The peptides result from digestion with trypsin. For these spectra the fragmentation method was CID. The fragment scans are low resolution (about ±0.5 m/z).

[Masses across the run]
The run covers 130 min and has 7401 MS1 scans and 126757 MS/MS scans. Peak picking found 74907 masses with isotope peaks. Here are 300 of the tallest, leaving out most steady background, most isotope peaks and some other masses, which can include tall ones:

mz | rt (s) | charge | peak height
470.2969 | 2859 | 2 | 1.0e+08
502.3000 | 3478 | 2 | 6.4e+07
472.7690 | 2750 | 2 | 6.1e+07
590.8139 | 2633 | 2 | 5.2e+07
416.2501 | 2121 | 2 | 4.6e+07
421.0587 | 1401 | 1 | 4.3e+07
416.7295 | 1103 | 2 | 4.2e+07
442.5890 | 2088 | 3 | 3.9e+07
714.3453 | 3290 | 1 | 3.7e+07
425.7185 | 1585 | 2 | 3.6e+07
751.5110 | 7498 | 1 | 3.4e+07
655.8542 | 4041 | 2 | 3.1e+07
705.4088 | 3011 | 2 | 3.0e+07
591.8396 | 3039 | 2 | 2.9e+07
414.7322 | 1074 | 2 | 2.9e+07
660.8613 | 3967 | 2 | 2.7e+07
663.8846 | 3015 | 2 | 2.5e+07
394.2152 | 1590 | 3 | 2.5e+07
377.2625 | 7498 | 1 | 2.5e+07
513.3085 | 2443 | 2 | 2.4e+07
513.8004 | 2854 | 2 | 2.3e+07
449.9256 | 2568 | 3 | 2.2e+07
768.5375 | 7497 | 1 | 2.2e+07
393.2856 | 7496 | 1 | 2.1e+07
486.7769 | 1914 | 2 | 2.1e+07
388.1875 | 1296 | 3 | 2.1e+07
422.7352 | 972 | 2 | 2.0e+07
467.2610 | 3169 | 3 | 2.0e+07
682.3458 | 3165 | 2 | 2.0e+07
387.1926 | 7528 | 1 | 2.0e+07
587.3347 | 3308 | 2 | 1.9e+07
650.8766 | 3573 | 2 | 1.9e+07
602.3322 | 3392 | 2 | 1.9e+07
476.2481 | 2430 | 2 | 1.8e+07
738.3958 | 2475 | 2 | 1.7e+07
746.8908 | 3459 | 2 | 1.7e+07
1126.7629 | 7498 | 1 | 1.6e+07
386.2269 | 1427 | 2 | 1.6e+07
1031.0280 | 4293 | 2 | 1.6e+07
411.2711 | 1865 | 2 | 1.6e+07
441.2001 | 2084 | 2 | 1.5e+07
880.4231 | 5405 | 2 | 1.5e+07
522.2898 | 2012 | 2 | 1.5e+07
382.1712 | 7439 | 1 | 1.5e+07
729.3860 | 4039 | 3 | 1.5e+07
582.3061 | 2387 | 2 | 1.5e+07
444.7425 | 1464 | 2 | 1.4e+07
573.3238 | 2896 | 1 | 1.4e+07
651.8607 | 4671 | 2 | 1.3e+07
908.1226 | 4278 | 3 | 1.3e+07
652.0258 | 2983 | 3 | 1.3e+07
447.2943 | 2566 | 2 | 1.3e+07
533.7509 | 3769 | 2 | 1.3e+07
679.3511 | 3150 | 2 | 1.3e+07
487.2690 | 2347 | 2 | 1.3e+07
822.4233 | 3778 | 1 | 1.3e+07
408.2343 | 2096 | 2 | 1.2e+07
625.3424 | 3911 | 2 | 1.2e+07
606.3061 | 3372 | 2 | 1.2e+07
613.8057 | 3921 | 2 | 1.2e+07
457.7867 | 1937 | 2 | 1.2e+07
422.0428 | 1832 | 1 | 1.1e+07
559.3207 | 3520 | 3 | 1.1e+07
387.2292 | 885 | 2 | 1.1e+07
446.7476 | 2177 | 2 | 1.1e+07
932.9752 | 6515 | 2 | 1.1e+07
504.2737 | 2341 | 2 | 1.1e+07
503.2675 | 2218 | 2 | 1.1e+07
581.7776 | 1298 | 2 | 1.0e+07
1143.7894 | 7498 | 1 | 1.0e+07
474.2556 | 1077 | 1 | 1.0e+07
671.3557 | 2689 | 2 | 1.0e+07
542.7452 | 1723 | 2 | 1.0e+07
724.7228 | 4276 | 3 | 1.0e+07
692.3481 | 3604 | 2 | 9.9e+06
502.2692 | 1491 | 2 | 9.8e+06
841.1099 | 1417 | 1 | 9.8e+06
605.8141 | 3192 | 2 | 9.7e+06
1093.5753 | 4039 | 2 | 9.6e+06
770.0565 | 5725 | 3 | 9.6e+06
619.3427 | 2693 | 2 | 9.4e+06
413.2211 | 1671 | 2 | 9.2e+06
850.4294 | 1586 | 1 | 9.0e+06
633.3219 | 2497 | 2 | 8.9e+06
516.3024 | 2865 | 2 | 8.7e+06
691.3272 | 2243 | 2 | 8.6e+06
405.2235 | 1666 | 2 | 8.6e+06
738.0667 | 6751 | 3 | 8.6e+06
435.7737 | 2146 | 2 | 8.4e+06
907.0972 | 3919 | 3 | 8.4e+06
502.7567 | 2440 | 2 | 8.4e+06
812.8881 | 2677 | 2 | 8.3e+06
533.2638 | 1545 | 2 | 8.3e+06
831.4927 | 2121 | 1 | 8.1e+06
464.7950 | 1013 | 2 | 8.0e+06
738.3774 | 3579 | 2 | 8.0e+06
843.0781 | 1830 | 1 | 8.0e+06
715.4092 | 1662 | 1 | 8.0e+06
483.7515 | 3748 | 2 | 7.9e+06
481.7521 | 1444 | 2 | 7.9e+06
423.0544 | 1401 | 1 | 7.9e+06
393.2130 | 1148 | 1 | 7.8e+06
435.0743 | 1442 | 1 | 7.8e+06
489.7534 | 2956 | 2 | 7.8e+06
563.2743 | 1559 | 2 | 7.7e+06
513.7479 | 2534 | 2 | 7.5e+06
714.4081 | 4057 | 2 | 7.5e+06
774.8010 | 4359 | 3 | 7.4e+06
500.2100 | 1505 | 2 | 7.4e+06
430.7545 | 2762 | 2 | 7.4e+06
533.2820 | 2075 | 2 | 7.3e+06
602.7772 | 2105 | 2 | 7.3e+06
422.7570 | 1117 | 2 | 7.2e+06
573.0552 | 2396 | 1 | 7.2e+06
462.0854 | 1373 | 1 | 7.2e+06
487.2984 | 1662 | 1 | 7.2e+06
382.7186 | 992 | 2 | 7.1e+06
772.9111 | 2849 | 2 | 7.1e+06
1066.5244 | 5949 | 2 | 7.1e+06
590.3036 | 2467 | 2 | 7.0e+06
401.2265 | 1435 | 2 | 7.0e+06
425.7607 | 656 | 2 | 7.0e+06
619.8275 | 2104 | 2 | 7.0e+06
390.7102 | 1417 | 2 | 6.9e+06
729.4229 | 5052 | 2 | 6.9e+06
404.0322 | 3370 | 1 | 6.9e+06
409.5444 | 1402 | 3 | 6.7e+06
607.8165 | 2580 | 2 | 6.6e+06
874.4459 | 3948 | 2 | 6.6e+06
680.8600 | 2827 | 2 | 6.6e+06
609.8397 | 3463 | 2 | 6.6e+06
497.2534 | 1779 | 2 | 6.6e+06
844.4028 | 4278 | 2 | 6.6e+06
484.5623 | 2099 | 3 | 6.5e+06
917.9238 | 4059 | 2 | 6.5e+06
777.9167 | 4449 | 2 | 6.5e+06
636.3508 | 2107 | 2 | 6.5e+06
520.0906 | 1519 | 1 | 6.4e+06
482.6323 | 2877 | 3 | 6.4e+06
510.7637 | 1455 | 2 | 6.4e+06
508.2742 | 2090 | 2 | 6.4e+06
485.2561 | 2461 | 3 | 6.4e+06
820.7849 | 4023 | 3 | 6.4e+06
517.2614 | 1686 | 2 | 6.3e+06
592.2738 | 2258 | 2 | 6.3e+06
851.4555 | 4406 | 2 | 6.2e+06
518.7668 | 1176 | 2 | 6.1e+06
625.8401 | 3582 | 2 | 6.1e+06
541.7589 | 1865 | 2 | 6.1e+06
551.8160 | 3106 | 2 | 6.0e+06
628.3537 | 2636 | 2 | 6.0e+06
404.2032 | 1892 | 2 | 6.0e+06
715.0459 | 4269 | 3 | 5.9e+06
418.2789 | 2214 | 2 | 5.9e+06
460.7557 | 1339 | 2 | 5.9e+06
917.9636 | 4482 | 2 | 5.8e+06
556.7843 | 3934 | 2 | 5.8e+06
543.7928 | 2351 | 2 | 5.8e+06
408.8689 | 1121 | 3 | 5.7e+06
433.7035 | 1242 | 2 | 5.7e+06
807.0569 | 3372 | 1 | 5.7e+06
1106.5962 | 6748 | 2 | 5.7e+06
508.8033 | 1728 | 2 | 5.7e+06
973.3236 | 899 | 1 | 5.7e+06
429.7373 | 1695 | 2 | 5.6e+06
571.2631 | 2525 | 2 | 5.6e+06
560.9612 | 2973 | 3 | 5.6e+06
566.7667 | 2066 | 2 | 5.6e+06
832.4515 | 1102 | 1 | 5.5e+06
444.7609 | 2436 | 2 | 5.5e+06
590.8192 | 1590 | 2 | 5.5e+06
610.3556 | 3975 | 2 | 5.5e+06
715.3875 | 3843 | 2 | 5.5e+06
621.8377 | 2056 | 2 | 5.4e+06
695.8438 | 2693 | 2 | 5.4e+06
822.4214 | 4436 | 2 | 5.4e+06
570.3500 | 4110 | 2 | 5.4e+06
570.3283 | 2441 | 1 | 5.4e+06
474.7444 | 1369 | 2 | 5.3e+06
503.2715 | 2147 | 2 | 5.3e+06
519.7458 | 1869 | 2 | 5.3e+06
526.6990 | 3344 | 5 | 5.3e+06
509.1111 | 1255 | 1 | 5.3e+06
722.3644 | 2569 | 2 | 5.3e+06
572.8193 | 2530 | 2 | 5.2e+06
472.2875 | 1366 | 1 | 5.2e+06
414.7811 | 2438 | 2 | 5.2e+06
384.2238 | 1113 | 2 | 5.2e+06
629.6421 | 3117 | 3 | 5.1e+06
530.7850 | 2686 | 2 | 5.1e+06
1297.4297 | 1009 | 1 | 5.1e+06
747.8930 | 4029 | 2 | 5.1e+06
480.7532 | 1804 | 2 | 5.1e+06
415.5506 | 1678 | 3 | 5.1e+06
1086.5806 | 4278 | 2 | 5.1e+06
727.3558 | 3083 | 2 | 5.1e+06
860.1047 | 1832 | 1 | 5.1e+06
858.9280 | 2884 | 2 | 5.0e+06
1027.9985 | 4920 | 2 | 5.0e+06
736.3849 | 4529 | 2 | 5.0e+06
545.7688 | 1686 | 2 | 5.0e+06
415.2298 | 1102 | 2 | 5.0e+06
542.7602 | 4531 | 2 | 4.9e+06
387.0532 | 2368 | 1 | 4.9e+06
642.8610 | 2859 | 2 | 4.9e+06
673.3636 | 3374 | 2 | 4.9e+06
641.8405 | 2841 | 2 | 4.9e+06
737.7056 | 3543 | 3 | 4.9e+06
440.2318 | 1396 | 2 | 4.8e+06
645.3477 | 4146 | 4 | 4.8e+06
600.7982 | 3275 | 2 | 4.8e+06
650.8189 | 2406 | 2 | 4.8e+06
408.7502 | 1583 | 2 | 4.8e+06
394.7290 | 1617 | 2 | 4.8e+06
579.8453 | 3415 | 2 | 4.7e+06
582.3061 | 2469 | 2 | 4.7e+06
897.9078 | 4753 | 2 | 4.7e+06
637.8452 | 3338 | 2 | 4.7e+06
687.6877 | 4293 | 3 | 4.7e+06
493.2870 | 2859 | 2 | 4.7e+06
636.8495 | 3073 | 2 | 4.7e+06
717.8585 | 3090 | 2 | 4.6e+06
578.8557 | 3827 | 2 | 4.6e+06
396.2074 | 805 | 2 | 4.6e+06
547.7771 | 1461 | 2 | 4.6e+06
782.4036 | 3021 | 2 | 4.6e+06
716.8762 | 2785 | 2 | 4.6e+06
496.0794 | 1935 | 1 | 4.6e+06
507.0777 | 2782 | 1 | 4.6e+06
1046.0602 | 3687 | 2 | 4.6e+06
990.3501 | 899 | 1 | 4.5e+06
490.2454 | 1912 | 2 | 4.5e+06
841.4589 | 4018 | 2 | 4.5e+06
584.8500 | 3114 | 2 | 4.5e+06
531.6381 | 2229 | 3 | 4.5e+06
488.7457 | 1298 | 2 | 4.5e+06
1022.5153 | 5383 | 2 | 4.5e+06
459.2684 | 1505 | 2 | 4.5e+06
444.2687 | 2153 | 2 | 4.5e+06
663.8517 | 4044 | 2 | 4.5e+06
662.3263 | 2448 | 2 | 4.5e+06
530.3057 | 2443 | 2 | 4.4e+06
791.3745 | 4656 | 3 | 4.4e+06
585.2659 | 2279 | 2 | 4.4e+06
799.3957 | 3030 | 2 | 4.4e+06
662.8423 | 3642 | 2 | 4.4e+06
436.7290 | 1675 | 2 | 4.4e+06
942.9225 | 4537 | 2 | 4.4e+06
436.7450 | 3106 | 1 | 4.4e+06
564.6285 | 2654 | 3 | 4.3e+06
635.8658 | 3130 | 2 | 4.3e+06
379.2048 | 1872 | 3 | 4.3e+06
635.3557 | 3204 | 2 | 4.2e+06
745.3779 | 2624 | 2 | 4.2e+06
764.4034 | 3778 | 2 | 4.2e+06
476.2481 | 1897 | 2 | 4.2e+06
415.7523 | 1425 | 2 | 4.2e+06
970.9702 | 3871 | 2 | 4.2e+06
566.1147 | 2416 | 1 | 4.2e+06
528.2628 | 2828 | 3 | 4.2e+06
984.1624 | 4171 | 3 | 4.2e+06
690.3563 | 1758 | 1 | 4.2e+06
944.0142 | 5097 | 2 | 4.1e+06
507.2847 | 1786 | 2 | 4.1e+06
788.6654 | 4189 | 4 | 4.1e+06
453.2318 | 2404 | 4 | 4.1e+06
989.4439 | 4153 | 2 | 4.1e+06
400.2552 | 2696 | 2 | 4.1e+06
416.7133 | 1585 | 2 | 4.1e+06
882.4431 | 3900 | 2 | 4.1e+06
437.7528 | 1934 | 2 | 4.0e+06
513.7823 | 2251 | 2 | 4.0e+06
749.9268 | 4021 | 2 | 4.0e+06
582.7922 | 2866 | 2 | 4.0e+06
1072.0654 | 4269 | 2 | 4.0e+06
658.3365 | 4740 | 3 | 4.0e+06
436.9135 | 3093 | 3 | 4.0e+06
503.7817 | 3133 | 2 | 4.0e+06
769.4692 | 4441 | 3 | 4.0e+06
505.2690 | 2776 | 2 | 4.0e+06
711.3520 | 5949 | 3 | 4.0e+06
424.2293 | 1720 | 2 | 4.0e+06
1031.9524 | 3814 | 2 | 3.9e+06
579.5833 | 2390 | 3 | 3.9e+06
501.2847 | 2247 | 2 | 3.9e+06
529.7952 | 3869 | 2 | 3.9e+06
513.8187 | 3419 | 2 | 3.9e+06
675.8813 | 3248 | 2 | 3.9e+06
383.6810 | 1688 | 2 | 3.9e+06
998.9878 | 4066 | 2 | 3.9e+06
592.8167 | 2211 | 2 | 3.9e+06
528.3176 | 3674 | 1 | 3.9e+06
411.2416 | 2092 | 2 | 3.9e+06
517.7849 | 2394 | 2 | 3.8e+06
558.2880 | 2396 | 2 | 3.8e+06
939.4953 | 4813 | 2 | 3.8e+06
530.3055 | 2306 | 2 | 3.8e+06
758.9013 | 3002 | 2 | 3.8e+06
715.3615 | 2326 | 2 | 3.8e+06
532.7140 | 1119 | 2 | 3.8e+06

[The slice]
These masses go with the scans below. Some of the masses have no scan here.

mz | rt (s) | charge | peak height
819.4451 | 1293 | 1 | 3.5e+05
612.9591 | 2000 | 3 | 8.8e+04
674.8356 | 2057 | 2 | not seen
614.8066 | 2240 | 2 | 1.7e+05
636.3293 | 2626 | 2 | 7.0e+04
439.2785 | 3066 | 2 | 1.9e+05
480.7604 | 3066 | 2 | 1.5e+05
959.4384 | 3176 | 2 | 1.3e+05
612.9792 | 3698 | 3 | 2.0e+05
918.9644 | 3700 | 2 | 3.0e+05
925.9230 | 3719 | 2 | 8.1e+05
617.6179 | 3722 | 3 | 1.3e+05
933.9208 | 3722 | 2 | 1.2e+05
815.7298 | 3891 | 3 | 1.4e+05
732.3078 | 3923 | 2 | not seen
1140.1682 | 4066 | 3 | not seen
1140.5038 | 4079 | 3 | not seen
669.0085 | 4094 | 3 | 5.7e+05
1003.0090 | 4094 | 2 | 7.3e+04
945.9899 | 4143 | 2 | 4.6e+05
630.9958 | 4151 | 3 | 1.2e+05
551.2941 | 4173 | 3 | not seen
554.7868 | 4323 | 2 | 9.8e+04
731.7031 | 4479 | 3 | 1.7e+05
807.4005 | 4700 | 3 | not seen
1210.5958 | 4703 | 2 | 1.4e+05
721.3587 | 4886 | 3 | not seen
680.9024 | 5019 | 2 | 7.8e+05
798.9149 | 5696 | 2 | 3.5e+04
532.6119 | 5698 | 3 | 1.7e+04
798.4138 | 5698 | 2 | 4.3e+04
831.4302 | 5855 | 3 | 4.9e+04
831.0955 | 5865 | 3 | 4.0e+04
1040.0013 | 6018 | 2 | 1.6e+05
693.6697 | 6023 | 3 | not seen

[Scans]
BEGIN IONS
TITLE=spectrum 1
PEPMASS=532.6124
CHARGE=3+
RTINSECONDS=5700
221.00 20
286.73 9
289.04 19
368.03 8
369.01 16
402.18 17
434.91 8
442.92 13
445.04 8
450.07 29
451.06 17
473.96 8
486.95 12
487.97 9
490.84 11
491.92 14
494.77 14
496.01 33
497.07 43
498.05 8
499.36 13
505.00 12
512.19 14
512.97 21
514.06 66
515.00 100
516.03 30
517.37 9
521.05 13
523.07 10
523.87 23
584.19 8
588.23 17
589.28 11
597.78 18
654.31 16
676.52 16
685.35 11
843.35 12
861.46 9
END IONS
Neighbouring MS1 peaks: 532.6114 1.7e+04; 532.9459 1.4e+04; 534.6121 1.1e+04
Interpreted peaks: 289.04 -> y2 +NR, 402.18 -> y3 +L, 588.23 -> y4 +W, 368.03 -> y5^2 +F, 685.35 -> y11^2, 861.46 -> b8, 505.00 -> b9^2 +F, 597.78 -> b10^2 +W, 654.31 -> b11^2 +L, 843.35 -> b8-H2O, 496.01 -> b9-H2O^2
Best match: LLADDVFSFWLNR 90%

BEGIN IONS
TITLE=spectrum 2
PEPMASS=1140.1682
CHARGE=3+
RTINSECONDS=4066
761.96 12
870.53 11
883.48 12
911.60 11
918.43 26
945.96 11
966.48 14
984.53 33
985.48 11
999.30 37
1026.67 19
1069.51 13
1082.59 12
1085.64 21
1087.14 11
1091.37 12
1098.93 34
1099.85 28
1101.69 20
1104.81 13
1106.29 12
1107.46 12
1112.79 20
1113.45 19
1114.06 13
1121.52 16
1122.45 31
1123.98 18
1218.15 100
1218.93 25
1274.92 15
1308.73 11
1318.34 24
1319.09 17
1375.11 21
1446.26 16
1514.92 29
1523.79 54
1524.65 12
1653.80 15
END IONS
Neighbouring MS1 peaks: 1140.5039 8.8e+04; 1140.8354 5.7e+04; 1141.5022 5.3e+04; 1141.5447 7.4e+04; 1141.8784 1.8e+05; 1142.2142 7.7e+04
Interpreted peaks: 883.48 -> y15^2, 1069.51 -> y19^2, 1104.81 -> y20^2 +A, 1218.15 -> y22^2 +PE, 1274.92 -> y23^2 +N, 1375.11 -> y25^2 +IS, 870.53 -> b9, 984.53 -> b10 +N, 1653.80 -> b17, 1523.79 -> b29^2, 761.96 -> b16-H2O^2, 1514.92 -> b29-H2O^2, 966.48 -> b10-H2O or y17-H2O^2, 985.48 -> b10 iso1
Best match: APDLSSVISNPEASTAIQEDDEDC[Carbamidomethyl]DETGVEPK 60%

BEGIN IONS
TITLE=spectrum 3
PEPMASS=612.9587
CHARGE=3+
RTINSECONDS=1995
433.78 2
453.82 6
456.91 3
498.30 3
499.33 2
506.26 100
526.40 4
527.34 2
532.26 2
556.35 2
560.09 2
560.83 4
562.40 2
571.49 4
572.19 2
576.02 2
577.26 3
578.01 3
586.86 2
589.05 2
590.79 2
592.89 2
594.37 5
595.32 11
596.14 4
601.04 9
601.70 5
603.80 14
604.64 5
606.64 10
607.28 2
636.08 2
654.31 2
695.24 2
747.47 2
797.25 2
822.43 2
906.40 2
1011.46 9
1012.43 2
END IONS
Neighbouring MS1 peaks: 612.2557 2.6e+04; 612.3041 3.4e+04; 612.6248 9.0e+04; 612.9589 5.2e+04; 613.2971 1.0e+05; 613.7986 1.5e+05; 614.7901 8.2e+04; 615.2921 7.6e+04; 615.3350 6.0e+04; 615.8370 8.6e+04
Interpreted peaks: 695.24 -> y5, 453.82 -> y7^2 +PN, 571.49 -> b11^2, 456.91 -> b9-H2O^2, 606.64 -> prec-H2O^3
Best match: ENVAHHAGNPNFEMIR at M+1 50%

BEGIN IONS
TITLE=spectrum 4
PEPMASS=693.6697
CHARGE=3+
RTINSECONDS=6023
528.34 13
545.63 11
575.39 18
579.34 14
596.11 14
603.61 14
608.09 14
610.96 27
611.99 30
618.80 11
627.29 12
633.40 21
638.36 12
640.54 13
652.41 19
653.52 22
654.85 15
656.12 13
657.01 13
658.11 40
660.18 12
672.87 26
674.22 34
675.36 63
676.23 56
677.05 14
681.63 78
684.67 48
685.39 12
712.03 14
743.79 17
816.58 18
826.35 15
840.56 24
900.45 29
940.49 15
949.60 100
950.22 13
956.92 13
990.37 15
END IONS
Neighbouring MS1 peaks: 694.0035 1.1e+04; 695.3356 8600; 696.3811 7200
Interpreted peaks: 575.39 -> y4, 990.37 -> y9, 675.36 -> b6, 545.63 -> b12^2, 826.35 -> b18^2, 949.60 -> b20^2 +FV
Best match: WFGGNLASGGAAGASSLFFVY 60%

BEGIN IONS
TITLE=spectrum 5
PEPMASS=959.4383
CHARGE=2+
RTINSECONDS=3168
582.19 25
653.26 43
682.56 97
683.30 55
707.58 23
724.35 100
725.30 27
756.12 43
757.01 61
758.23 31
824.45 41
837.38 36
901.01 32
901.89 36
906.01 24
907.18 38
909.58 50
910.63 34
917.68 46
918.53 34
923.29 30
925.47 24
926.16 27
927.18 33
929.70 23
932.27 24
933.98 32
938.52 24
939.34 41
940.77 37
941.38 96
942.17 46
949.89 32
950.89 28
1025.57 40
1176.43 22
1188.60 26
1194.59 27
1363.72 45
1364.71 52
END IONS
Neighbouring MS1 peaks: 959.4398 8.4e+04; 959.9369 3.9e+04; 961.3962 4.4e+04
Interpreted peaks: 582.19 -> y5, 653.26 -> y6 +A, 724.35 -> y7 +A, 837.38 -> y8 +I, 938.52 -> y9 +T, 1025.57 -> y10 +S, 1188.60 -> y11 +Y, 1194.59 -> b10, 1176.43 -> b10-H2O, 725.30 -> y7 iso1
Best match: LNDEEEYSTIAAYGQSK 90%

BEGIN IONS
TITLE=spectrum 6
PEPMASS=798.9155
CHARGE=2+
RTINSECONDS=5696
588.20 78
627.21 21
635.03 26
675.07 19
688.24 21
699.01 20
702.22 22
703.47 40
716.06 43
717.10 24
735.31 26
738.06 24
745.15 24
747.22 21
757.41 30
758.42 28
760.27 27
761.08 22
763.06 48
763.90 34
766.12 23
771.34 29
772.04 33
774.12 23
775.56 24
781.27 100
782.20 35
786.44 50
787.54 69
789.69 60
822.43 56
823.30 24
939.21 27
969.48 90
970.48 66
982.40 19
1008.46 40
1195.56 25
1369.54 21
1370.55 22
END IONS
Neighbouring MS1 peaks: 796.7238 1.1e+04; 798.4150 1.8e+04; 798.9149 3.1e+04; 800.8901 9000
Interpreted peaks: 588.20 -> y4, 735.31 -> y5 +F, 822.43 -> y6 +S, 969.48 -> y7 +F, 1369.54 -> y11, 627.21 -> b6, 1008.46 -> b9 +FSF, 789.69 -> prec-H2O^2, 823.30 -> y6 iso1, 970.48 -> y7 iso1
Best match: LLADDVFSFWLNR at M+1 85%

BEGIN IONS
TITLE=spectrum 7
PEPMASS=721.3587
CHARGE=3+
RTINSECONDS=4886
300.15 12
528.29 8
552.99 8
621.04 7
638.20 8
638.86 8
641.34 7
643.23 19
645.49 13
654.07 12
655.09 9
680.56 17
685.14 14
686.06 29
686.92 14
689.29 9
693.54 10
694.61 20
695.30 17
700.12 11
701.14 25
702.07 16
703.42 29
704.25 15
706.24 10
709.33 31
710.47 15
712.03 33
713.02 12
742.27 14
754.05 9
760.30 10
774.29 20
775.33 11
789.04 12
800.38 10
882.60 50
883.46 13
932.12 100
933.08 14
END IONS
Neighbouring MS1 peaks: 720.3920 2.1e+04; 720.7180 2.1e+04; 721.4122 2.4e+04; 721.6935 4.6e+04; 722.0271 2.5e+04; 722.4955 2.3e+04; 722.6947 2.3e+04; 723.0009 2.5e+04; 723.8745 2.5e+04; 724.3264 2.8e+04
Interpreted peaks: 643.23 -> y5, 774.29 -> y6 +M, 882.60 -> y15^2, 932.12 -> y16^2 +V, 300.15 -> b2 +IW, 638.20 -> b11^2, 695.30 -> b12^2 +L, 760.30 -> b13^2 +M, 789.04 -> b14^2 +G, 686.06 -> b12-H2O^2, 775.33 -> y6 iso1
Best match: IWVPPHDVTETLMGYFEK 90%

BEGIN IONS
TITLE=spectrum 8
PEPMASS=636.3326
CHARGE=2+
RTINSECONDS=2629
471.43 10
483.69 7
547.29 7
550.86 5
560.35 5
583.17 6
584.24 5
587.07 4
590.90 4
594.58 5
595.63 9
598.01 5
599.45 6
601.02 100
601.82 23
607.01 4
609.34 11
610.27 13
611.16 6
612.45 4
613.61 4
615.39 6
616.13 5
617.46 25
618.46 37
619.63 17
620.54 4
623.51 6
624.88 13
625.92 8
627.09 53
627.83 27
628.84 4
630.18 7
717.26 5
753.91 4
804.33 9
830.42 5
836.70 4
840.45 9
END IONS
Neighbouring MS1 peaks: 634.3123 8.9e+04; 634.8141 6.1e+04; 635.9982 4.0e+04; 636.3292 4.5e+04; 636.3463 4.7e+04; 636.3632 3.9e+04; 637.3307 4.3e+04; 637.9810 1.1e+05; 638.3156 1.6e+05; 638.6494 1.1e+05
Interpreted peaks: 830.42 -> y8, 471.43 -> y9-H2O^2 or y4-NH3, 627.09 -> prec-H2O^2
Best match: QLAEAEAALEAR 60%

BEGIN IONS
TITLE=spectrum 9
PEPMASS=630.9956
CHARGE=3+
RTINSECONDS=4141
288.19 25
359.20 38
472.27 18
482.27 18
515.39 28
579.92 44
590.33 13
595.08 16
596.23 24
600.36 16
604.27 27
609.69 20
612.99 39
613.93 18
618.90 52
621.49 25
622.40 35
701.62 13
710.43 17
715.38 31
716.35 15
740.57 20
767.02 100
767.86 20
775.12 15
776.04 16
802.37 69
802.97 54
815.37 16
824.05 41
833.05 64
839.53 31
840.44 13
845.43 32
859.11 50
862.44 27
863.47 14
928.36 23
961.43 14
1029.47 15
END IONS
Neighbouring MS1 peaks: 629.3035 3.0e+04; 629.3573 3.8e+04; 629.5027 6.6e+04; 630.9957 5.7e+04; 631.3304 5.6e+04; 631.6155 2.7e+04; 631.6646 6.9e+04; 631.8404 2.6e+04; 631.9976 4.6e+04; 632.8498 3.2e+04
Interpreted peaks: 288.19 -> y2 +LR, 359.20 -> y3 +A, 472.27 -> y4 +L, 600.36 -> y5 +Q, 715.38 -> y6 +D, 862.44 -> y7 +F, 482.27 -> y8^2 +T, 618.90 -> y10^2 +C[Carbamidomethyl]L, 740.57 -> y13^2 +GGE, 776.04 -> y14^2 +A, 833.05 -> y15^2 +N, 815.37 -> b8, 928.36 -> b9 +L, 1029.47 -> b10 +T, 515.39 -> b10^2, 710.43 -> b13^2 +FDQ, 767.02 -> b14^2 +L, 802.37 -> b15^2 +A, 859.11 -> b16^2 +L, 845.43 -> y7-NH3, 579.92 -> b11-H2O^2, 716.35 -> y6 iso1, 863.47 -> y7 iso1
Best match: IINAGGEC[Carbamidomethyl]LTFDQLALR 99%

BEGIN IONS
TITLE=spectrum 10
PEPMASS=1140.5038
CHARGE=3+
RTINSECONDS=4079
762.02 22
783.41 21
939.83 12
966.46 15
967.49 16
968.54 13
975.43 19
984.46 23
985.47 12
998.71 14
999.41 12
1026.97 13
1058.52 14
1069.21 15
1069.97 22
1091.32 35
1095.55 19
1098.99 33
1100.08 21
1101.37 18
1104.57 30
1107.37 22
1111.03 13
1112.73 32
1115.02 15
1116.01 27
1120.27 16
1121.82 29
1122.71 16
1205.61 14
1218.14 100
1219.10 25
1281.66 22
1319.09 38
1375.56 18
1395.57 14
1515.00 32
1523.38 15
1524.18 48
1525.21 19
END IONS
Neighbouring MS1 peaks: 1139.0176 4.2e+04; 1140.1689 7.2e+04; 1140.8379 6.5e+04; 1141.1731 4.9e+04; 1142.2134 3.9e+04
Interpreted peaks: 939.83 -> y16^2, 975.43 -> y17^2 +A, 1218.14 -> y22^2, 783.41 -> b8, 984.46 -> b10 +SN, 1281.66 -> b13 +PEA, 1395.57 -> b26^2, 967.49 -> b10-NH3, 762.02 -> b16-H2O^2, 1515.00 -> b29-H2O^2, 966.46 -> b10-H2O or y17-H2O^2, 1375.56 -> y12-H2O or y25^2, 968.54 -> b10-NH3 iso1, 985.47 -> b10 iso1
Best match: APDLSSVISNPEASTAIQEDDEDC[Carbamidomethyl]DETGVEPK at M+1 55%

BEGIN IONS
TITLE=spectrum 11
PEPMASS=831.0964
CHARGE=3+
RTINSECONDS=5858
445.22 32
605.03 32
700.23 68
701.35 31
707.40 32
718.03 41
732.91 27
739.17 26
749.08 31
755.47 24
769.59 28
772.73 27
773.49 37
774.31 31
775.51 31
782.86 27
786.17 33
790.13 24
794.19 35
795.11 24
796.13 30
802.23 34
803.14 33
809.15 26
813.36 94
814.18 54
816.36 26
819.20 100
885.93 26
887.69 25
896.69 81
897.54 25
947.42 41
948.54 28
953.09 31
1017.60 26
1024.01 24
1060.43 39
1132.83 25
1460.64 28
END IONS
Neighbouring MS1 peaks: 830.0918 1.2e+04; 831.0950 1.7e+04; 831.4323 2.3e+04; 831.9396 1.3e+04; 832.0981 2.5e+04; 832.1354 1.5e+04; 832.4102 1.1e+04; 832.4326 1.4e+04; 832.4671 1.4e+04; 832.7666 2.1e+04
Interpreted peaks: 445.22 -> y4, 947.42 -> y8, 1060.43 -> y9 +I, 896.69 -> y16^2, 953.09 -> y17^2 +I, 1017.60 -> y18^2 +E, 700.23 -> b6, 772.73 -> b14^2, 1024.01 -> b18^2, 816.36 -> y7-NH3, 707.40 -> b13-H2O^2, 887.69 -> b16^2 or y16-H2O^2, 701.35 -> b6 iso1, 948.54 -> y8 iso1
Best match: ENLTEIPSTFVSIINDC[Carbamidomethyl]IIANK 90%

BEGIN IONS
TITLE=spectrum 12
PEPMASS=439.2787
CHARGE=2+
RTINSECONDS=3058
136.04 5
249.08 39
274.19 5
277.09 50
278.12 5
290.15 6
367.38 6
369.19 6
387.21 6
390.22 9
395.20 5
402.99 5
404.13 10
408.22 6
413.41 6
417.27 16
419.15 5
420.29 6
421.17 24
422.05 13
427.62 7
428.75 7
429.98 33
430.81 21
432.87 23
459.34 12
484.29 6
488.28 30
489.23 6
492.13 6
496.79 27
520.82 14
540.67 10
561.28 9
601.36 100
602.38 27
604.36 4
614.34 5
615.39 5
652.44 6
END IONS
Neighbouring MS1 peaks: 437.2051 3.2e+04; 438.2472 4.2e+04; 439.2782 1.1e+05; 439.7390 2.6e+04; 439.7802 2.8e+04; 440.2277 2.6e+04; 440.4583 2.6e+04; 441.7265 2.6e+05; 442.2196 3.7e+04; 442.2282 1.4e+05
Interpreted peaks: 274.19 -> y2 +VR, 387.21 -> y3 +L, 488.28 -> y4 +T, 601.36 -> y5 +I, 277.09 -> b2 +LY, 390.22 -> b3 +I, 604.36 -> b5 +TL, 369.19 -> y3-H2O, 249.08 -> a2, 429.98 -> prec-H2O^2, 136.04 -> Imm-Y, 489.23 -> y4 iso1, 602.38 -> y5 iso1
Best match: LYITLVR 55%

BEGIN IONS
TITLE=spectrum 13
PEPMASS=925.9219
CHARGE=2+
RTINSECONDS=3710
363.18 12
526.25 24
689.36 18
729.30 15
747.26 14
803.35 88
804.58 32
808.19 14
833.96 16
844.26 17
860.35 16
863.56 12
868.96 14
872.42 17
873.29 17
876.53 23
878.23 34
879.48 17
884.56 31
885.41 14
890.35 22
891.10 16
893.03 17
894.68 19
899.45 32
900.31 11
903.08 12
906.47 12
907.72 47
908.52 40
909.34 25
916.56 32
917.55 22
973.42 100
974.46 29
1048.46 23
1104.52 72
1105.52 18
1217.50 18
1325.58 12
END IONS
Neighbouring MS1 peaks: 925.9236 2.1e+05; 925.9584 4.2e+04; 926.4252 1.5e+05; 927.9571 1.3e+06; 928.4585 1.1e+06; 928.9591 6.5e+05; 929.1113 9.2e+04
Interpreted peaks: 363.18 -> y3 +TSR, 526.25 -> y4 +Y, 689.36 -> y5 +Y, 803.35 -> y6 +N, 973.42 -> y8 +GL, 1104.52 -> y9 +M, 1217.50 -> y10 +I, 833.96 -> y14^2, 747.26 -> b7, 878.23 -> b8 +M, 1048.46 -> b10 +GL, 1325.58 -> b12 +NY, 899.45 -> y7-NH3, 729.30 -> b7-H2O, 860.35 -> b8-H2O, 900.31 -> y7-NH3 iso1, 974.46 -> y8 iso1, 1105.52 -> y9 iso1
Best match: LASSC[Carbamidomethyl]DIMGLNYYTSR 99%

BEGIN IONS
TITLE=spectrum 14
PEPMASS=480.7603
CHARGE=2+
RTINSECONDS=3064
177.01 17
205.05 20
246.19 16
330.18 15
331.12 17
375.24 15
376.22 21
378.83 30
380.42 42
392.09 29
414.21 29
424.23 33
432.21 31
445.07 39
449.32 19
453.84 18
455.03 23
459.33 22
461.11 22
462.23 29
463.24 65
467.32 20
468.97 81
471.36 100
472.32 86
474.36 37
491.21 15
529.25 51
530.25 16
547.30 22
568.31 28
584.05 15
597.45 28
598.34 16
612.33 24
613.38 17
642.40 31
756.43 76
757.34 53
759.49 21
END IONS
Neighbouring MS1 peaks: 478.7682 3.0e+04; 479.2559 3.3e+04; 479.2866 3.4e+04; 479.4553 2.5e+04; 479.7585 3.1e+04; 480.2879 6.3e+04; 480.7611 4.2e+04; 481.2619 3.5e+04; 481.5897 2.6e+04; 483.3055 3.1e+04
Interpreted peaks: 529.25 -> y5, 642.40 -> y6 +L, 756.43 -> y7 +N, 378.83 -> y7^2, 205.05 -> b2 +GF, 432.21 -> b4 +NL, 547.30 -> b5 +D, 177.01 -> a2, 414.21 -> y4 or b4-H2O
Best match: GFNLDPIGK 99%

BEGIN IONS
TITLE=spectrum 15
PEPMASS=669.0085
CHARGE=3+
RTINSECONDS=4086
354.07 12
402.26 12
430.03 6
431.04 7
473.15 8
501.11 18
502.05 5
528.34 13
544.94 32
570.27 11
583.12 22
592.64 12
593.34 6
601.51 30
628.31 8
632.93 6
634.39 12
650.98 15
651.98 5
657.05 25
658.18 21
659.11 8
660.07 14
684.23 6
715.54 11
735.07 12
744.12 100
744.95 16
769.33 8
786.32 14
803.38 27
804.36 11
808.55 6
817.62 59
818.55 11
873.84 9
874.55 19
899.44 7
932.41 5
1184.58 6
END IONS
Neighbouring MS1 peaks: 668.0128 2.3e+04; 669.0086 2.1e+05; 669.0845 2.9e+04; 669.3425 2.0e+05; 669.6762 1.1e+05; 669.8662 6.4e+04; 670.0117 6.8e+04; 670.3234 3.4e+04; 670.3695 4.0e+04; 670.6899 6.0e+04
Interpreted peaks: 803.38 -> y7, 402.26 -> y7^2, 932.41 -> y8 +E, 544.94 -> y9^2 +R, 601.51 -> y10^2 +L, 715.54 -> y12^2 +DI, 744.12 -> y13^2 +G, 817.62 -> y14^2 +F, 873.84 -> y15^2 +L, 583.12 -> y15^3, 735.07 -> y13-H2O^2, 808.55 -> y14-H2O^2, 501.11 -> b4-H2O, 899.44 -> b8-H2O, 528.34 -> b9-H2O^2, 354.07 -> b3-H2O or y6^2, 786.32 -> b7-H2O or y7-NH3, 502.05 -> b4-H2O iso1
Best match: EELFGDILREPDEITTK 99%

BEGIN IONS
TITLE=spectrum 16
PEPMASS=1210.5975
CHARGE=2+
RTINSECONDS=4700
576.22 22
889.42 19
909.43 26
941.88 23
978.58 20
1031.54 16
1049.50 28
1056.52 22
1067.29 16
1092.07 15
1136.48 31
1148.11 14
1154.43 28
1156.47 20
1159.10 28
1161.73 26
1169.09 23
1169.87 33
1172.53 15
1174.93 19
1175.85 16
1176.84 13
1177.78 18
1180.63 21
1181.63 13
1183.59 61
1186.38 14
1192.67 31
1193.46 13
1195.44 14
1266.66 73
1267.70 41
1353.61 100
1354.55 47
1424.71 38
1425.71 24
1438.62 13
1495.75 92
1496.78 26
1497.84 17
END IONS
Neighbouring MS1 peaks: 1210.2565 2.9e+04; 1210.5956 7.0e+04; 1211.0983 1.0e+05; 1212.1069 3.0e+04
Interpreted peaks: 576.22 -> y6, 909.43 -> y9 +GYL, 1056.52 -> y10 +F, 1266.66 -> y12 +PI, 1353.61 -> y13 +S, 1424.71 -> y14 +A, 1495.75 -> y15 +A, 1154.43 -> b11, 1049.50 -> b10-H2O, 1136.48 -> b11-H2O, 1267.70 -> y12 iso1, 1354.55 -> y13 iso1, 1425.71 -> y14 iso1, 1496.78 -> y15 iso1
Best match: ETTDTYTIAASPIFGYLGPSTSK 90%

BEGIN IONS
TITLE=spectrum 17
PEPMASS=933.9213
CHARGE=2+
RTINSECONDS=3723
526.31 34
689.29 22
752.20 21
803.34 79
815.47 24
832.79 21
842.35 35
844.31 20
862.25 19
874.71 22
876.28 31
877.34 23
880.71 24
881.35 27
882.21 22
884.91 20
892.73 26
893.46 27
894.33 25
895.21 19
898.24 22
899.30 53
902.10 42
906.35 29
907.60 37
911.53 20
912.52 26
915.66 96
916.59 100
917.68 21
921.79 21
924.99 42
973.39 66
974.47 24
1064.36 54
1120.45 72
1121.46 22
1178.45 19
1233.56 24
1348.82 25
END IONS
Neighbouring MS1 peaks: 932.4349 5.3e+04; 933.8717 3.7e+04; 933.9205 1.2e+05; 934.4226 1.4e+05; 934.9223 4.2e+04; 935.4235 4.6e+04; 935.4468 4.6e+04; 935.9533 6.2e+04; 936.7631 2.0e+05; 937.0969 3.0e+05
Compared with scan 13, this peptide measures about 16.00 Da heavier. Shared peaks include scan 13's y4, y5, y6 and y8. Moved by the same mass, divided by the ion's charge: that scan's b10 to 1064.36, y9 to 1120.45, y10 to 1233.56, y14^2 to 842.35.
Interpreted peaks: 526.31 -> y4, 689.29 -> y5 +Y, 803.34 -> y6 +N, 916.59 -> y7 +L, 973.39 -> y8 +G, 1120.45 -> y9 +M[Oxidation], 1233.56 -> y10 +I, 842.35 -> y14^2, 1064.36 -> b10, 1178.45 -> b11 +N, 832.79 -> y14-H2O^2, 876.28 -> b8-H2O, 924.99 -> prec-H2O^2, 917.68 -> y7 iso1, 974.47 -> y8 iso1, 1121.46 -> y9 iso1
Best match: LASSC[Carbamidomethyl]DIM[Oxidation]GLNYYTSR 99%

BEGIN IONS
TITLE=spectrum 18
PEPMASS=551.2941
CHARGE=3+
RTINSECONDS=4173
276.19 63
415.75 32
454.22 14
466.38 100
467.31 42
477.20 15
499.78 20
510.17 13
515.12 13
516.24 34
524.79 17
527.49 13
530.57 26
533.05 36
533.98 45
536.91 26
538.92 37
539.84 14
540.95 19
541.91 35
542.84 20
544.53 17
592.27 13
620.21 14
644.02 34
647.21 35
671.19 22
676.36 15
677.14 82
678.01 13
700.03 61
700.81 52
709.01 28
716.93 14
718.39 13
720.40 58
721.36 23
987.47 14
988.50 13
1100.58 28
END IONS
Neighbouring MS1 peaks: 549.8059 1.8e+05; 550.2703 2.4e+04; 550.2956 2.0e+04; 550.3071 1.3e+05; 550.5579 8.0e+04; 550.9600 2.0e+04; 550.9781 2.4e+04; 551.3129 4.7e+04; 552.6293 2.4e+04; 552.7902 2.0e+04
Interpreted peaks: 533.05 -> y4, 620.21 -> y5 +S, 415.75 -> y7^2 +PI, 466.38 -> y8^2 +T, 530.57 -> y9^2 +Q, 709.01 -> y12^2 +PFL, 592.27 -> b5, 720.40 -> b6 +Q, 516.24 -> b9^2 +TPI, 1100.58 -> b10-H2O, 721.36 -> b6 iso1
Best match: YAPFLQTPISMVQR at M+1 85%

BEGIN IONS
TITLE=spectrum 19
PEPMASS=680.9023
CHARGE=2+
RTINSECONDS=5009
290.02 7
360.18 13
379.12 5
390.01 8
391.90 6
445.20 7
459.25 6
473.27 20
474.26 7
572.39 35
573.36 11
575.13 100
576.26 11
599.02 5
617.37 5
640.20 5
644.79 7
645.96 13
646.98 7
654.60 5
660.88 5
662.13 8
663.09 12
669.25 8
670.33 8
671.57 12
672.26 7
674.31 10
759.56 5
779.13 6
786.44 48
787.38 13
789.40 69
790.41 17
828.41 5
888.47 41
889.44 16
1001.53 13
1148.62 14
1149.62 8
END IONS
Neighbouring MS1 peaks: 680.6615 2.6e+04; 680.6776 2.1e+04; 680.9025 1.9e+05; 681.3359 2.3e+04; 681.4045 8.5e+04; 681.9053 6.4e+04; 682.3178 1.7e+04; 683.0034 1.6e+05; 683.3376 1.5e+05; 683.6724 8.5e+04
Interpreted peaks: 379.12 -> y3 +FGR, 674.31 -> y6 +VPV, 789.40 -> y7 +D, 888.47 -> y8 +V, 1001.53 -> y9 +L, 1148.62 -> y10 +F, 360.18 -> b3 +VIF, 473.27 -> b4 +L, 572.39 -> b5 +V, 786.44 -> b7 +DV, 669.25 -> b6-H2O, 670.33 -> b6-NH3, 575.13 -> y10^2 or y5, 474.26 -> b4 iso1, 573.36 -> b5 iso1, 787.38 -> b7 iso1, 790.41 -> y7 iso1, 889.44 -> y8 iso1, 1149.62 -> y10 iso1
Best match: VIFLVDVPVFGR 99%

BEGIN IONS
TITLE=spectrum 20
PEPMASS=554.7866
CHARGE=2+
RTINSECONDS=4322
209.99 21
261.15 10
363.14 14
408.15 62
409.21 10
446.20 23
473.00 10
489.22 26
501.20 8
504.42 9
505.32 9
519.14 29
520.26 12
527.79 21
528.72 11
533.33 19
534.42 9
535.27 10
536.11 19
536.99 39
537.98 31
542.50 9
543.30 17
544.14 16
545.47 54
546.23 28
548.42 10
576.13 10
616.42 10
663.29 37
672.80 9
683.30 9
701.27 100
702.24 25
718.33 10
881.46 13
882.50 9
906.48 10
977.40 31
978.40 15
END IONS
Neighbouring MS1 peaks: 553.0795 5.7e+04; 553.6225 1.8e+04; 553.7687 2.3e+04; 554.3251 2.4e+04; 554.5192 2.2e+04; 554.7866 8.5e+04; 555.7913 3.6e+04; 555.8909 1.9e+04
Interpreted peaks: 446.20 -> y4, 533.33 -> y5 +S, 701.27 -> y7 +PA, 261.15 -> b2 +LF, 408.15 -> b3 +F, 576.13 -> b5 +PA, 663.29 -> b6 +S, 906.48 -> b8 +DQ, 977.40 -> b9 +A, 683.30 -> y7-H2O, 545.47 -> prec-H2O^2, 409.21 -> b3 iso1, 534.42 -> y5 iso1, 702.24 -> y7 iso1
Best match: LFFPASDQAL 50%; else IFFPASDQAL 50%
I/L variants: identical fragment masses.

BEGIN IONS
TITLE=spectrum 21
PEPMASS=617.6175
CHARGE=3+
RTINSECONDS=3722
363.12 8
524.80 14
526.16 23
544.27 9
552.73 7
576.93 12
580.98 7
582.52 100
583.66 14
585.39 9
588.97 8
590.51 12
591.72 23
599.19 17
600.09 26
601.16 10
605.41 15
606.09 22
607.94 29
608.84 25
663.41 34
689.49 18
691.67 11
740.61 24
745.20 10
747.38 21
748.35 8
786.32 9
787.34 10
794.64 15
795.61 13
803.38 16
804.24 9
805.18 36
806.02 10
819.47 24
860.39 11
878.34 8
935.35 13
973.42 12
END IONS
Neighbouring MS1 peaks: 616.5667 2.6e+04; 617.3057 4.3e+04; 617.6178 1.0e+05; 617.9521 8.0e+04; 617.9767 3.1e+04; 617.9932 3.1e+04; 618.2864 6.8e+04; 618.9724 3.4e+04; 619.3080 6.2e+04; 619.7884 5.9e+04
The same neutral mass as scan 13, at another charge and at about the same time. The peaks in common include that scan's b8, y3, y4, y6 and y8.
Interpreted peaks: 363.12 -> y3 +TSR, 526.16 -> y4 +Y, 803.38 -> y6 +NY, 973.42 -> y8 +GL, 552.73 -> y9^2 +M, 878.34 -> b8, 935.35 -> b9 +G, 524.80 -> b10^2 +L, 663.41 -> b12^2 +NY, 786.32 -> y6-NH3 or b14-H2O^2, 860.39 -> b8-H2O or y15-H2O^2, 804.24 -> y6 iso1
Best match: LASSC[Carbamidomethyl]DIMGLNYYTSR 99%

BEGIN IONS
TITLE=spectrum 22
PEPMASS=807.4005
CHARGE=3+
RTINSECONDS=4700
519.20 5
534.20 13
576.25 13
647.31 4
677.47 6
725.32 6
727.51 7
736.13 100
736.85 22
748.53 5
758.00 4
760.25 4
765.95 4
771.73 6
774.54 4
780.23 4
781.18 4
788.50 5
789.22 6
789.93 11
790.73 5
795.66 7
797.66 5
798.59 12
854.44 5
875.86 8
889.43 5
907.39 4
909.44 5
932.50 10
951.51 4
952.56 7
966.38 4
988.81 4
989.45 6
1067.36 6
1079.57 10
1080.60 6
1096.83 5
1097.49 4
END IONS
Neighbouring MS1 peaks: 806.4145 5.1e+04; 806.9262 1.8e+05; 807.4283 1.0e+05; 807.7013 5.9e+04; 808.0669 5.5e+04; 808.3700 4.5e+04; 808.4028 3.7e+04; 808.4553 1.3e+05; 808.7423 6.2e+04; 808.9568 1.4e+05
Interpreted peaks: 519.20 -> y5, 576.25 -> y6 +G, 909.44 -> y9 +GYL, 677.47 -> y13^2, 748.53 -> y15^2 +AA, 1067.36 -> b10, 534.20 -> b10^2, 951.51 -> b18^2, 907.39 -> b8-H2O
Best match: ETTDTYTIAASPIFGYLGPSTSK 60%

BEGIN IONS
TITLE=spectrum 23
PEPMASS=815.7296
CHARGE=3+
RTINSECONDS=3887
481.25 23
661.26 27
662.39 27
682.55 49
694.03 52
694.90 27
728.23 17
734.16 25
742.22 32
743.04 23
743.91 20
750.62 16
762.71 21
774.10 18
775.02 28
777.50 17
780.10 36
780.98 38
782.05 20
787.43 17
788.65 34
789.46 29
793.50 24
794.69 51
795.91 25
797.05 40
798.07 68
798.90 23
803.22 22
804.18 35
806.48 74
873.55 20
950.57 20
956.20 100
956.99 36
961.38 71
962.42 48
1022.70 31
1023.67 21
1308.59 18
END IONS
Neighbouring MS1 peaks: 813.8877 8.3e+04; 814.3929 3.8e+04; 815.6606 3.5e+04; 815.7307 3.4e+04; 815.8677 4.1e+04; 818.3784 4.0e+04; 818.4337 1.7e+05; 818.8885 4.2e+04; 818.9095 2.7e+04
Interpreted peaks: 777.50 -> y7, 961.38 -> y9 +PS, 481.25 -> y9^2, 956.20 -> y18^2, 742.22 -> b14^2, 962.42 -> y9 iso1
Best match: LDSFAPAPDKVNDLPSPFDGADR at M+1 50%

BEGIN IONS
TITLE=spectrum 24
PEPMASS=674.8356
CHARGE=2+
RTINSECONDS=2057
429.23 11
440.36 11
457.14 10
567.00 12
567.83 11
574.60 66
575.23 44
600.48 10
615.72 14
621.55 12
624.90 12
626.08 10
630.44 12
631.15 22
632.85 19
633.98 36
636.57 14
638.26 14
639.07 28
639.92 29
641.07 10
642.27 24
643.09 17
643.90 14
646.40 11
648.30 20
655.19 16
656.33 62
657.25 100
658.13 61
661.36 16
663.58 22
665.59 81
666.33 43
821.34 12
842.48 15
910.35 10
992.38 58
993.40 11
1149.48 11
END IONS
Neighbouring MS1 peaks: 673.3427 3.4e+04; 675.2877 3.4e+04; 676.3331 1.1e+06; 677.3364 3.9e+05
Interpreted peaks: 661.36 -> y7, 821.34 -> y8 +C[Carbamidomethyl], 992.38 -> y10 +GN, 575.23 -> y12^2 +GV, 665.59 -> prec-H2O^2, 993.40 -> y10 iso1
Best match: SIGVGNC[Carbamidomethyl]SGSALAR 85%

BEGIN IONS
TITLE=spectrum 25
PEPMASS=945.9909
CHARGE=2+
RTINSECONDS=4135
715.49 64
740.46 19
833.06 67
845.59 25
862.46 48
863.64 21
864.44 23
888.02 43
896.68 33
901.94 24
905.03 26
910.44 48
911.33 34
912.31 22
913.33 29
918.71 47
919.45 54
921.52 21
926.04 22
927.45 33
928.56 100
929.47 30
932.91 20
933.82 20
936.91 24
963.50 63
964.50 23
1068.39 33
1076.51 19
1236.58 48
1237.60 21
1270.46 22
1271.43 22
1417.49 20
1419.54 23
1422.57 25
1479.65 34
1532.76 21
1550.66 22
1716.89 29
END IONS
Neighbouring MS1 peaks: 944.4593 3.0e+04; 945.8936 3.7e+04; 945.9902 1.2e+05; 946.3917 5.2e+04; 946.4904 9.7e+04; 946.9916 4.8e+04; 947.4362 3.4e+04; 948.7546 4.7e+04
The same neutral mass as scan 9, in a different charge state and at about the same time. Shared peaks include scan 9's b9, y6, y7, y13^2 and y15^2.
Interpreted peaks: 715.49 -> y6, 862.46 -> y7 +F, 963.50 -> y8 +T, 1076.51 -> y9 +L, 1236.58 -> y10 +C[Carbamidomethyl], 1422.57 -> y12 +GE, 1479.65 -> y13 +G, 740.46 -> y13^2, 1550.66 -> y14 +A, 833.06 -> y15^2 +N, 928.56 -> b9, 1419.54 -> b13, 1532.76 -> b14 +L, 1716.89 -> b16 +AL, 910.44 -> b9-H2O, 936.91 -> prec-H2O^2, 863.64 -> y7 iso1, 911.33 -> b9-H2O iso1, 929.47 -> b9 iso1, 964.50 -> y8 iso1, 1237.60 -> y10 iso1
Best match: IINAGGEC[Carbamidomethyl]LTFDQLALR 99%

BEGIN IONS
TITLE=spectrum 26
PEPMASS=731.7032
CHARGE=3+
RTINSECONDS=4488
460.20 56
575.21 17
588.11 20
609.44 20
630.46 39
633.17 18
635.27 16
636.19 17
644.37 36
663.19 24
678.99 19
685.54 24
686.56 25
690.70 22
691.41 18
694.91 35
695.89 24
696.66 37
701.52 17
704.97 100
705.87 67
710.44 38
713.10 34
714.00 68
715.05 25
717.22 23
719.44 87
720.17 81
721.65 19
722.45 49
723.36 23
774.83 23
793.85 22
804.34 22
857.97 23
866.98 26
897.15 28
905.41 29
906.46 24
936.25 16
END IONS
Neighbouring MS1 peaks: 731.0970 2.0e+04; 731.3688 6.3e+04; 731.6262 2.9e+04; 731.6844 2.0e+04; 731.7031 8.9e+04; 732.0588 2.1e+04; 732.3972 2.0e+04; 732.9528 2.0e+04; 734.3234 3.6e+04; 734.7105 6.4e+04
Interpreted peaks: 460.20 -> y4, 717.22 -> y6 +EQ, 804.34 -> y7 +S, 905.41 -> y8 +T, 575.21 -> b6, 644.37 -> b13^2, 694.91 -> b14^2 +T, 866.98 -> b17^2 +SEQ, 588.11 -> y5 or b12^2
Best match: SDTGTISQLSALLTSEQPESK at M+1 90%

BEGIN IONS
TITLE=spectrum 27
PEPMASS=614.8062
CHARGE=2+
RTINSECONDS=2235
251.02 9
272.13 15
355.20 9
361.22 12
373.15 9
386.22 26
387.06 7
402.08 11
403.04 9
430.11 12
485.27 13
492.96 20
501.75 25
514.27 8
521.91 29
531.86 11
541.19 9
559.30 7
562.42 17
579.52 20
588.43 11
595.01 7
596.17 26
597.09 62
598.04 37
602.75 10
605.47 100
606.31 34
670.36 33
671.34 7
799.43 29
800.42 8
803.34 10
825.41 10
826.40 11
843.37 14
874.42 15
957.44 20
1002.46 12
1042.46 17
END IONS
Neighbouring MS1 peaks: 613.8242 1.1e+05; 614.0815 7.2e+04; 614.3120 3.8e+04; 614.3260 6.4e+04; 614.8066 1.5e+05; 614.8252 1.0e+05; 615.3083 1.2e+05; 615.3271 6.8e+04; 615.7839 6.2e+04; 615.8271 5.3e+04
Interpreted peaks: 272.13 -> y2 +PR, 386.22 -> y3 +N, 485.27 -> y4 +V, 670.36 -> y6 +GQ, 799.43 -> y7 +E, 1042.46 -> y9 +GW, 521.91 -> y9^2, 430.11 -> b4, 559.30 -> b5 +E, 843.37 -> b8 +GQV, 957.44 -> b9 +N, 562.42 -> y10-H2O^2, 541.19 -> b5-H2O, 825.41 -> b8-H2O, 826.40 -> b8-NH3, 605.47 -> prec-H2O^2, 387.06 -> y3 iso1, 671.34 -> y6 iso1, 800.42 -> y7 iso1
Best match: SVGWEGQVNPR 99%

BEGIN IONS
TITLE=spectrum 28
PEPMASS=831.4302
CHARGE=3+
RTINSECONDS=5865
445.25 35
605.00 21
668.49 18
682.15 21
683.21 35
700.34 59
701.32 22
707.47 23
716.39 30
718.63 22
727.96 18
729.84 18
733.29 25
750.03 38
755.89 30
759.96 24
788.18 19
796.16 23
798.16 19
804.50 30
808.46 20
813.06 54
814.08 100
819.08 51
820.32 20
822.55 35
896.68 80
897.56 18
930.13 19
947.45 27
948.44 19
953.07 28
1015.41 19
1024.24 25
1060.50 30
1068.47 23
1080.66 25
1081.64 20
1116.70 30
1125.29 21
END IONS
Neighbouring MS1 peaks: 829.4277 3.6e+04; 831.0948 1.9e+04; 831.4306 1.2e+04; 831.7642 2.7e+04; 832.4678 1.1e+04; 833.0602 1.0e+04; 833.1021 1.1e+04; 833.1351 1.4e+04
Interpreted peaks: 445.25 -> y4, 947.45 -> y8, 1060.50 -> y9 +I, 804.50 -> y14^2, 896.68 -> y16^2 +PS, 953.07 -> y17^2 +I, 1068.47 -> y19^2 +TE, 700.34 -> b6, 716.39 -> b13^2, 1024.24 -> b18^2, 1080.66 -> b19^2 +I, 707.47 -> b13-H2O^2, 948.44 -> y8 iso1
Best match: ENLTEIPSTFVSIINDC[Carbamidomethyl]IIANK at M+1 90%

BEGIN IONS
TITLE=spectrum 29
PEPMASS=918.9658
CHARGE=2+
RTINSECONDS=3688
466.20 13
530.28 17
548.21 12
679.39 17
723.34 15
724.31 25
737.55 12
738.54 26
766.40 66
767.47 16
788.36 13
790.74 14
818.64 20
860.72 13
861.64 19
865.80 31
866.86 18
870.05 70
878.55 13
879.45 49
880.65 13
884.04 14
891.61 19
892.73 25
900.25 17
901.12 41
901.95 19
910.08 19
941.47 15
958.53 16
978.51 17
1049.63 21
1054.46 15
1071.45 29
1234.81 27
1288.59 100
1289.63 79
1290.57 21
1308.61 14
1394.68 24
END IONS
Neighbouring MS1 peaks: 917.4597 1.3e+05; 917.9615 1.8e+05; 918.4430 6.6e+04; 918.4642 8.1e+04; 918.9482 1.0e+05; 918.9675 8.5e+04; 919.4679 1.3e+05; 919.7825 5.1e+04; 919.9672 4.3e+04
Interpreted peaks: 679.39 -> y5, 766.40 -> y6 +S, 879.45 -> y7 +I, 978.51 -> y8 +V, 1049.63 -> y9 +A, 1394.68 -> y12 +C[Carbamidomethyl]GQ, 818.64 -> y14^2 +QL, 788.36 -> b7, 958.53 -> b9 +AV, 1071.45 -> b10 +I, 941.47 -> b9-NH3, 1054.46 -> b10-NH3, 910.08 -> prec-H2O^2, 767.47 -> y6 iso1, 880.65 -> y7 iso1
Best match: NSQLC[Carbamidomethyl]GQAVISYLQQK 99%

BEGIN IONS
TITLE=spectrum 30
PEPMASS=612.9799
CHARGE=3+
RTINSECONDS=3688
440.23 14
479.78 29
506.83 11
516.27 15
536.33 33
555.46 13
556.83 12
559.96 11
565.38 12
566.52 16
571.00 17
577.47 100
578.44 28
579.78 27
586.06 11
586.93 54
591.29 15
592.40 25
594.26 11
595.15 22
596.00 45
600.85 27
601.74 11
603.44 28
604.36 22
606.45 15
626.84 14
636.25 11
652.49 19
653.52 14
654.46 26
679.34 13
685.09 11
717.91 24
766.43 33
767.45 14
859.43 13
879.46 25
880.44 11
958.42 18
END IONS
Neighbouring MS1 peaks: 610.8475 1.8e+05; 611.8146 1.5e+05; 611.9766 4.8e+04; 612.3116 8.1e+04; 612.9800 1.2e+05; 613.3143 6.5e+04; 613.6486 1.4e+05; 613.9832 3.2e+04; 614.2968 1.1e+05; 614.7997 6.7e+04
Same neutral mass as scan 29, at another charge and at about the same time. The peaks in common include scan 29's b9, y5, y6 and y7.
Interpreted peaks: 516.27 -> y4, 679.34 -> y5 +Y, 766.43 -> y6 +S, 879.46 -> y7 +I, 440.23 -> y7^2, 859.43 -> b8, 958.42 -> b9 +V, 479.78 -> b9^2, 536.33 -> b10^2 +I, 579.78 -> b11^2 +S, 717.91 -> b13^2 +YL, 652.49 -> b12-H2O^2, 767.45 -> y6 iso1, 880.44 -> y7 iso1
Best match: NSQLC[Carbamidomethyl]GQAVISYLQQK 90%

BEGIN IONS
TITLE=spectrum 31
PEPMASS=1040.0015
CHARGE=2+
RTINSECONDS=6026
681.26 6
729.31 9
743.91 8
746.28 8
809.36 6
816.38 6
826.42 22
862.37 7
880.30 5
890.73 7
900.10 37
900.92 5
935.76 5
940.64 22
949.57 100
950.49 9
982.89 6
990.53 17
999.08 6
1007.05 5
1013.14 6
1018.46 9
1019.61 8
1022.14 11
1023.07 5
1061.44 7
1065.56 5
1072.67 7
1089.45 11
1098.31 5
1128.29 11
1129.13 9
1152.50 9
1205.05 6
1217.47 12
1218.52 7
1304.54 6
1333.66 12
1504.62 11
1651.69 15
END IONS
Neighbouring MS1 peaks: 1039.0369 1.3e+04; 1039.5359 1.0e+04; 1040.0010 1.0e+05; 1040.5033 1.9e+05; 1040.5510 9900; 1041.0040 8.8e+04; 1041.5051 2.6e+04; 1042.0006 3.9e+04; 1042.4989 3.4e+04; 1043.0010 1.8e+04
Interpreted peaks: 990.53 -> y9, 1333.66 -> y14, 746.28 -> b7, 1018.46 -> b11, 1089.45 -> b12 +A, 1217.47 -> b14 +GA, 1304.54 -> b15 +S, 1504.62 -> b17 +SL, 1651.69 -> b18 +F, 729.31 -> b7-NH3, 816.38 -> b8-NH3, 1218.52 -> b14 iso1
Best match: WFGGNLASGGAAGASSLFFVY 90%

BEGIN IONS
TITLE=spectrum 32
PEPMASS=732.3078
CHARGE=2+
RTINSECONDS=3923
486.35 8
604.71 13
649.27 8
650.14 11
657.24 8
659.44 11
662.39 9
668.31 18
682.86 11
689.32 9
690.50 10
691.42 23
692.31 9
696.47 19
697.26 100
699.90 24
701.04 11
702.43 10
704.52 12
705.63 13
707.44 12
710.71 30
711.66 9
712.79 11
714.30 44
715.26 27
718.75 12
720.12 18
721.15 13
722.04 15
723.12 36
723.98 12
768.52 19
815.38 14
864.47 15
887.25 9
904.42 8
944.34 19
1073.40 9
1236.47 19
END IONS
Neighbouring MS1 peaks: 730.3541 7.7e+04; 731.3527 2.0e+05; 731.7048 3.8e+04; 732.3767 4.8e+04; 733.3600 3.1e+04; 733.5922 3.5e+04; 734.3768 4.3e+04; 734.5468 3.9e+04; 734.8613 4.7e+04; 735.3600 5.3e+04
Interpreted peaks: 668.31 -> y5, 815.38 -> y6 +F, 944.34 -> y7 +E, 1073.40 -> y8 +E, 1236.47 -> y9 +Y, 649.27 -> b5, 723.12 -> prec-H2O^2
Best match: INYEEFC[Carbamidomethyl]AMMR 90%

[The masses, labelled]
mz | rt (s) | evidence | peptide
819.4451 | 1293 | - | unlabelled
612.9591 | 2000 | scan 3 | ENVAHHAGNPNFEMIR at M+1 (uncertain)
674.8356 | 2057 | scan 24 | SIGVGNC[Carbamidomethyl]SGSALAR
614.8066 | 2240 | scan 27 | SVGWEGQVNPR
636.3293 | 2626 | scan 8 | QLAEAEAALEAR (uncertain)
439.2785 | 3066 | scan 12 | LYITLVR (uncertain)
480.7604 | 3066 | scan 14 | GFNLDPIGK
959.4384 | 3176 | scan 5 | LNDEEEYSTIAAYGQSK
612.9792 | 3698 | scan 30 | NSQLC[Carbamidomethyl]GQAVISYLQQK
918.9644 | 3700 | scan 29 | NSQLC[Carbamidomethyl]GQAVISYLQQK
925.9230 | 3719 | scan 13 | LASSC[Carbamidomethyl]DIMGLNYYTSR
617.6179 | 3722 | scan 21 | LASSC[Carbamidomethyl]DIMGLNYYTSR
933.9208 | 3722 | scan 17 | LASSC[Carbamidomethyl]DIM[Oxidation]GLNYYTSR
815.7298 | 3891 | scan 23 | LDSFAPAPDKVNDLPSPFDGADR at M+1 (only a guess)
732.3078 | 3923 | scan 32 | INYEEFC[Carbamidomethyl]AMMR
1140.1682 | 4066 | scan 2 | APDLSSVISNPEASTAIQEDDEDC[Carbamidomethyl]DETGVEPK (uncertain)
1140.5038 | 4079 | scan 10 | APDLSSVISNPEASTAIQEDDEDC[Carbamidomethyl]DETGVEPK at M+1 (uncertain)
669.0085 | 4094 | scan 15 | EELFGDILREPDEITTK
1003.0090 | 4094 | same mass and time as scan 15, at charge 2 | EELFGDILREPDEITTK
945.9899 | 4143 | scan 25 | IINAGGEC[Carbamidomethyl]LTFDQLALR
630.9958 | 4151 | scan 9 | IINAGGEC[Carbamidomethyl]LTFDQLALR
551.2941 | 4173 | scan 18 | YAPFLQTPISMVQR at M+1
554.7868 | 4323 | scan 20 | LFFPASDQAL (I or L uncertain)
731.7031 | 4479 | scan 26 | SDTGTISQLSALLTSEQPESK at M+1
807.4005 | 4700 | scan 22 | ETTDTYTIAASPIFGYLGPSTSK (uncertain)
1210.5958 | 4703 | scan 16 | ETTDTYTIAASPIFGYLGPSTSK
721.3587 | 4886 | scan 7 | IWVPPHDVTETLMGYFEK
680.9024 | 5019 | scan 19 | VIFLVDVPVFGR
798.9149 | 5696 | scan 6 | LLADDVFSFWLNR at M+1
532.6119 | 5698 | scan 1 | LLADDVFSFWLNR
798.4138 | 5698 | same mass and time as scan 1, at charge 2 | LLADDVFSFWLNR
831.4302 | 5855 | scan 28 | ENLTEIPSTFVSIINDC[Carbamidomethyl]IIANK at M+1
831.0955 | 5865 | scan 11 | ENLTEIPSTFVSIINDC[Carbamidomethyl]IIANK
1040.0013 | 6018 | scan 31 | WFGGNLASGGAAGASSLFFVY
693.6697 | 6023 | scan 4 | WFGGNLASGGAAGASSLFFVY (uncertain)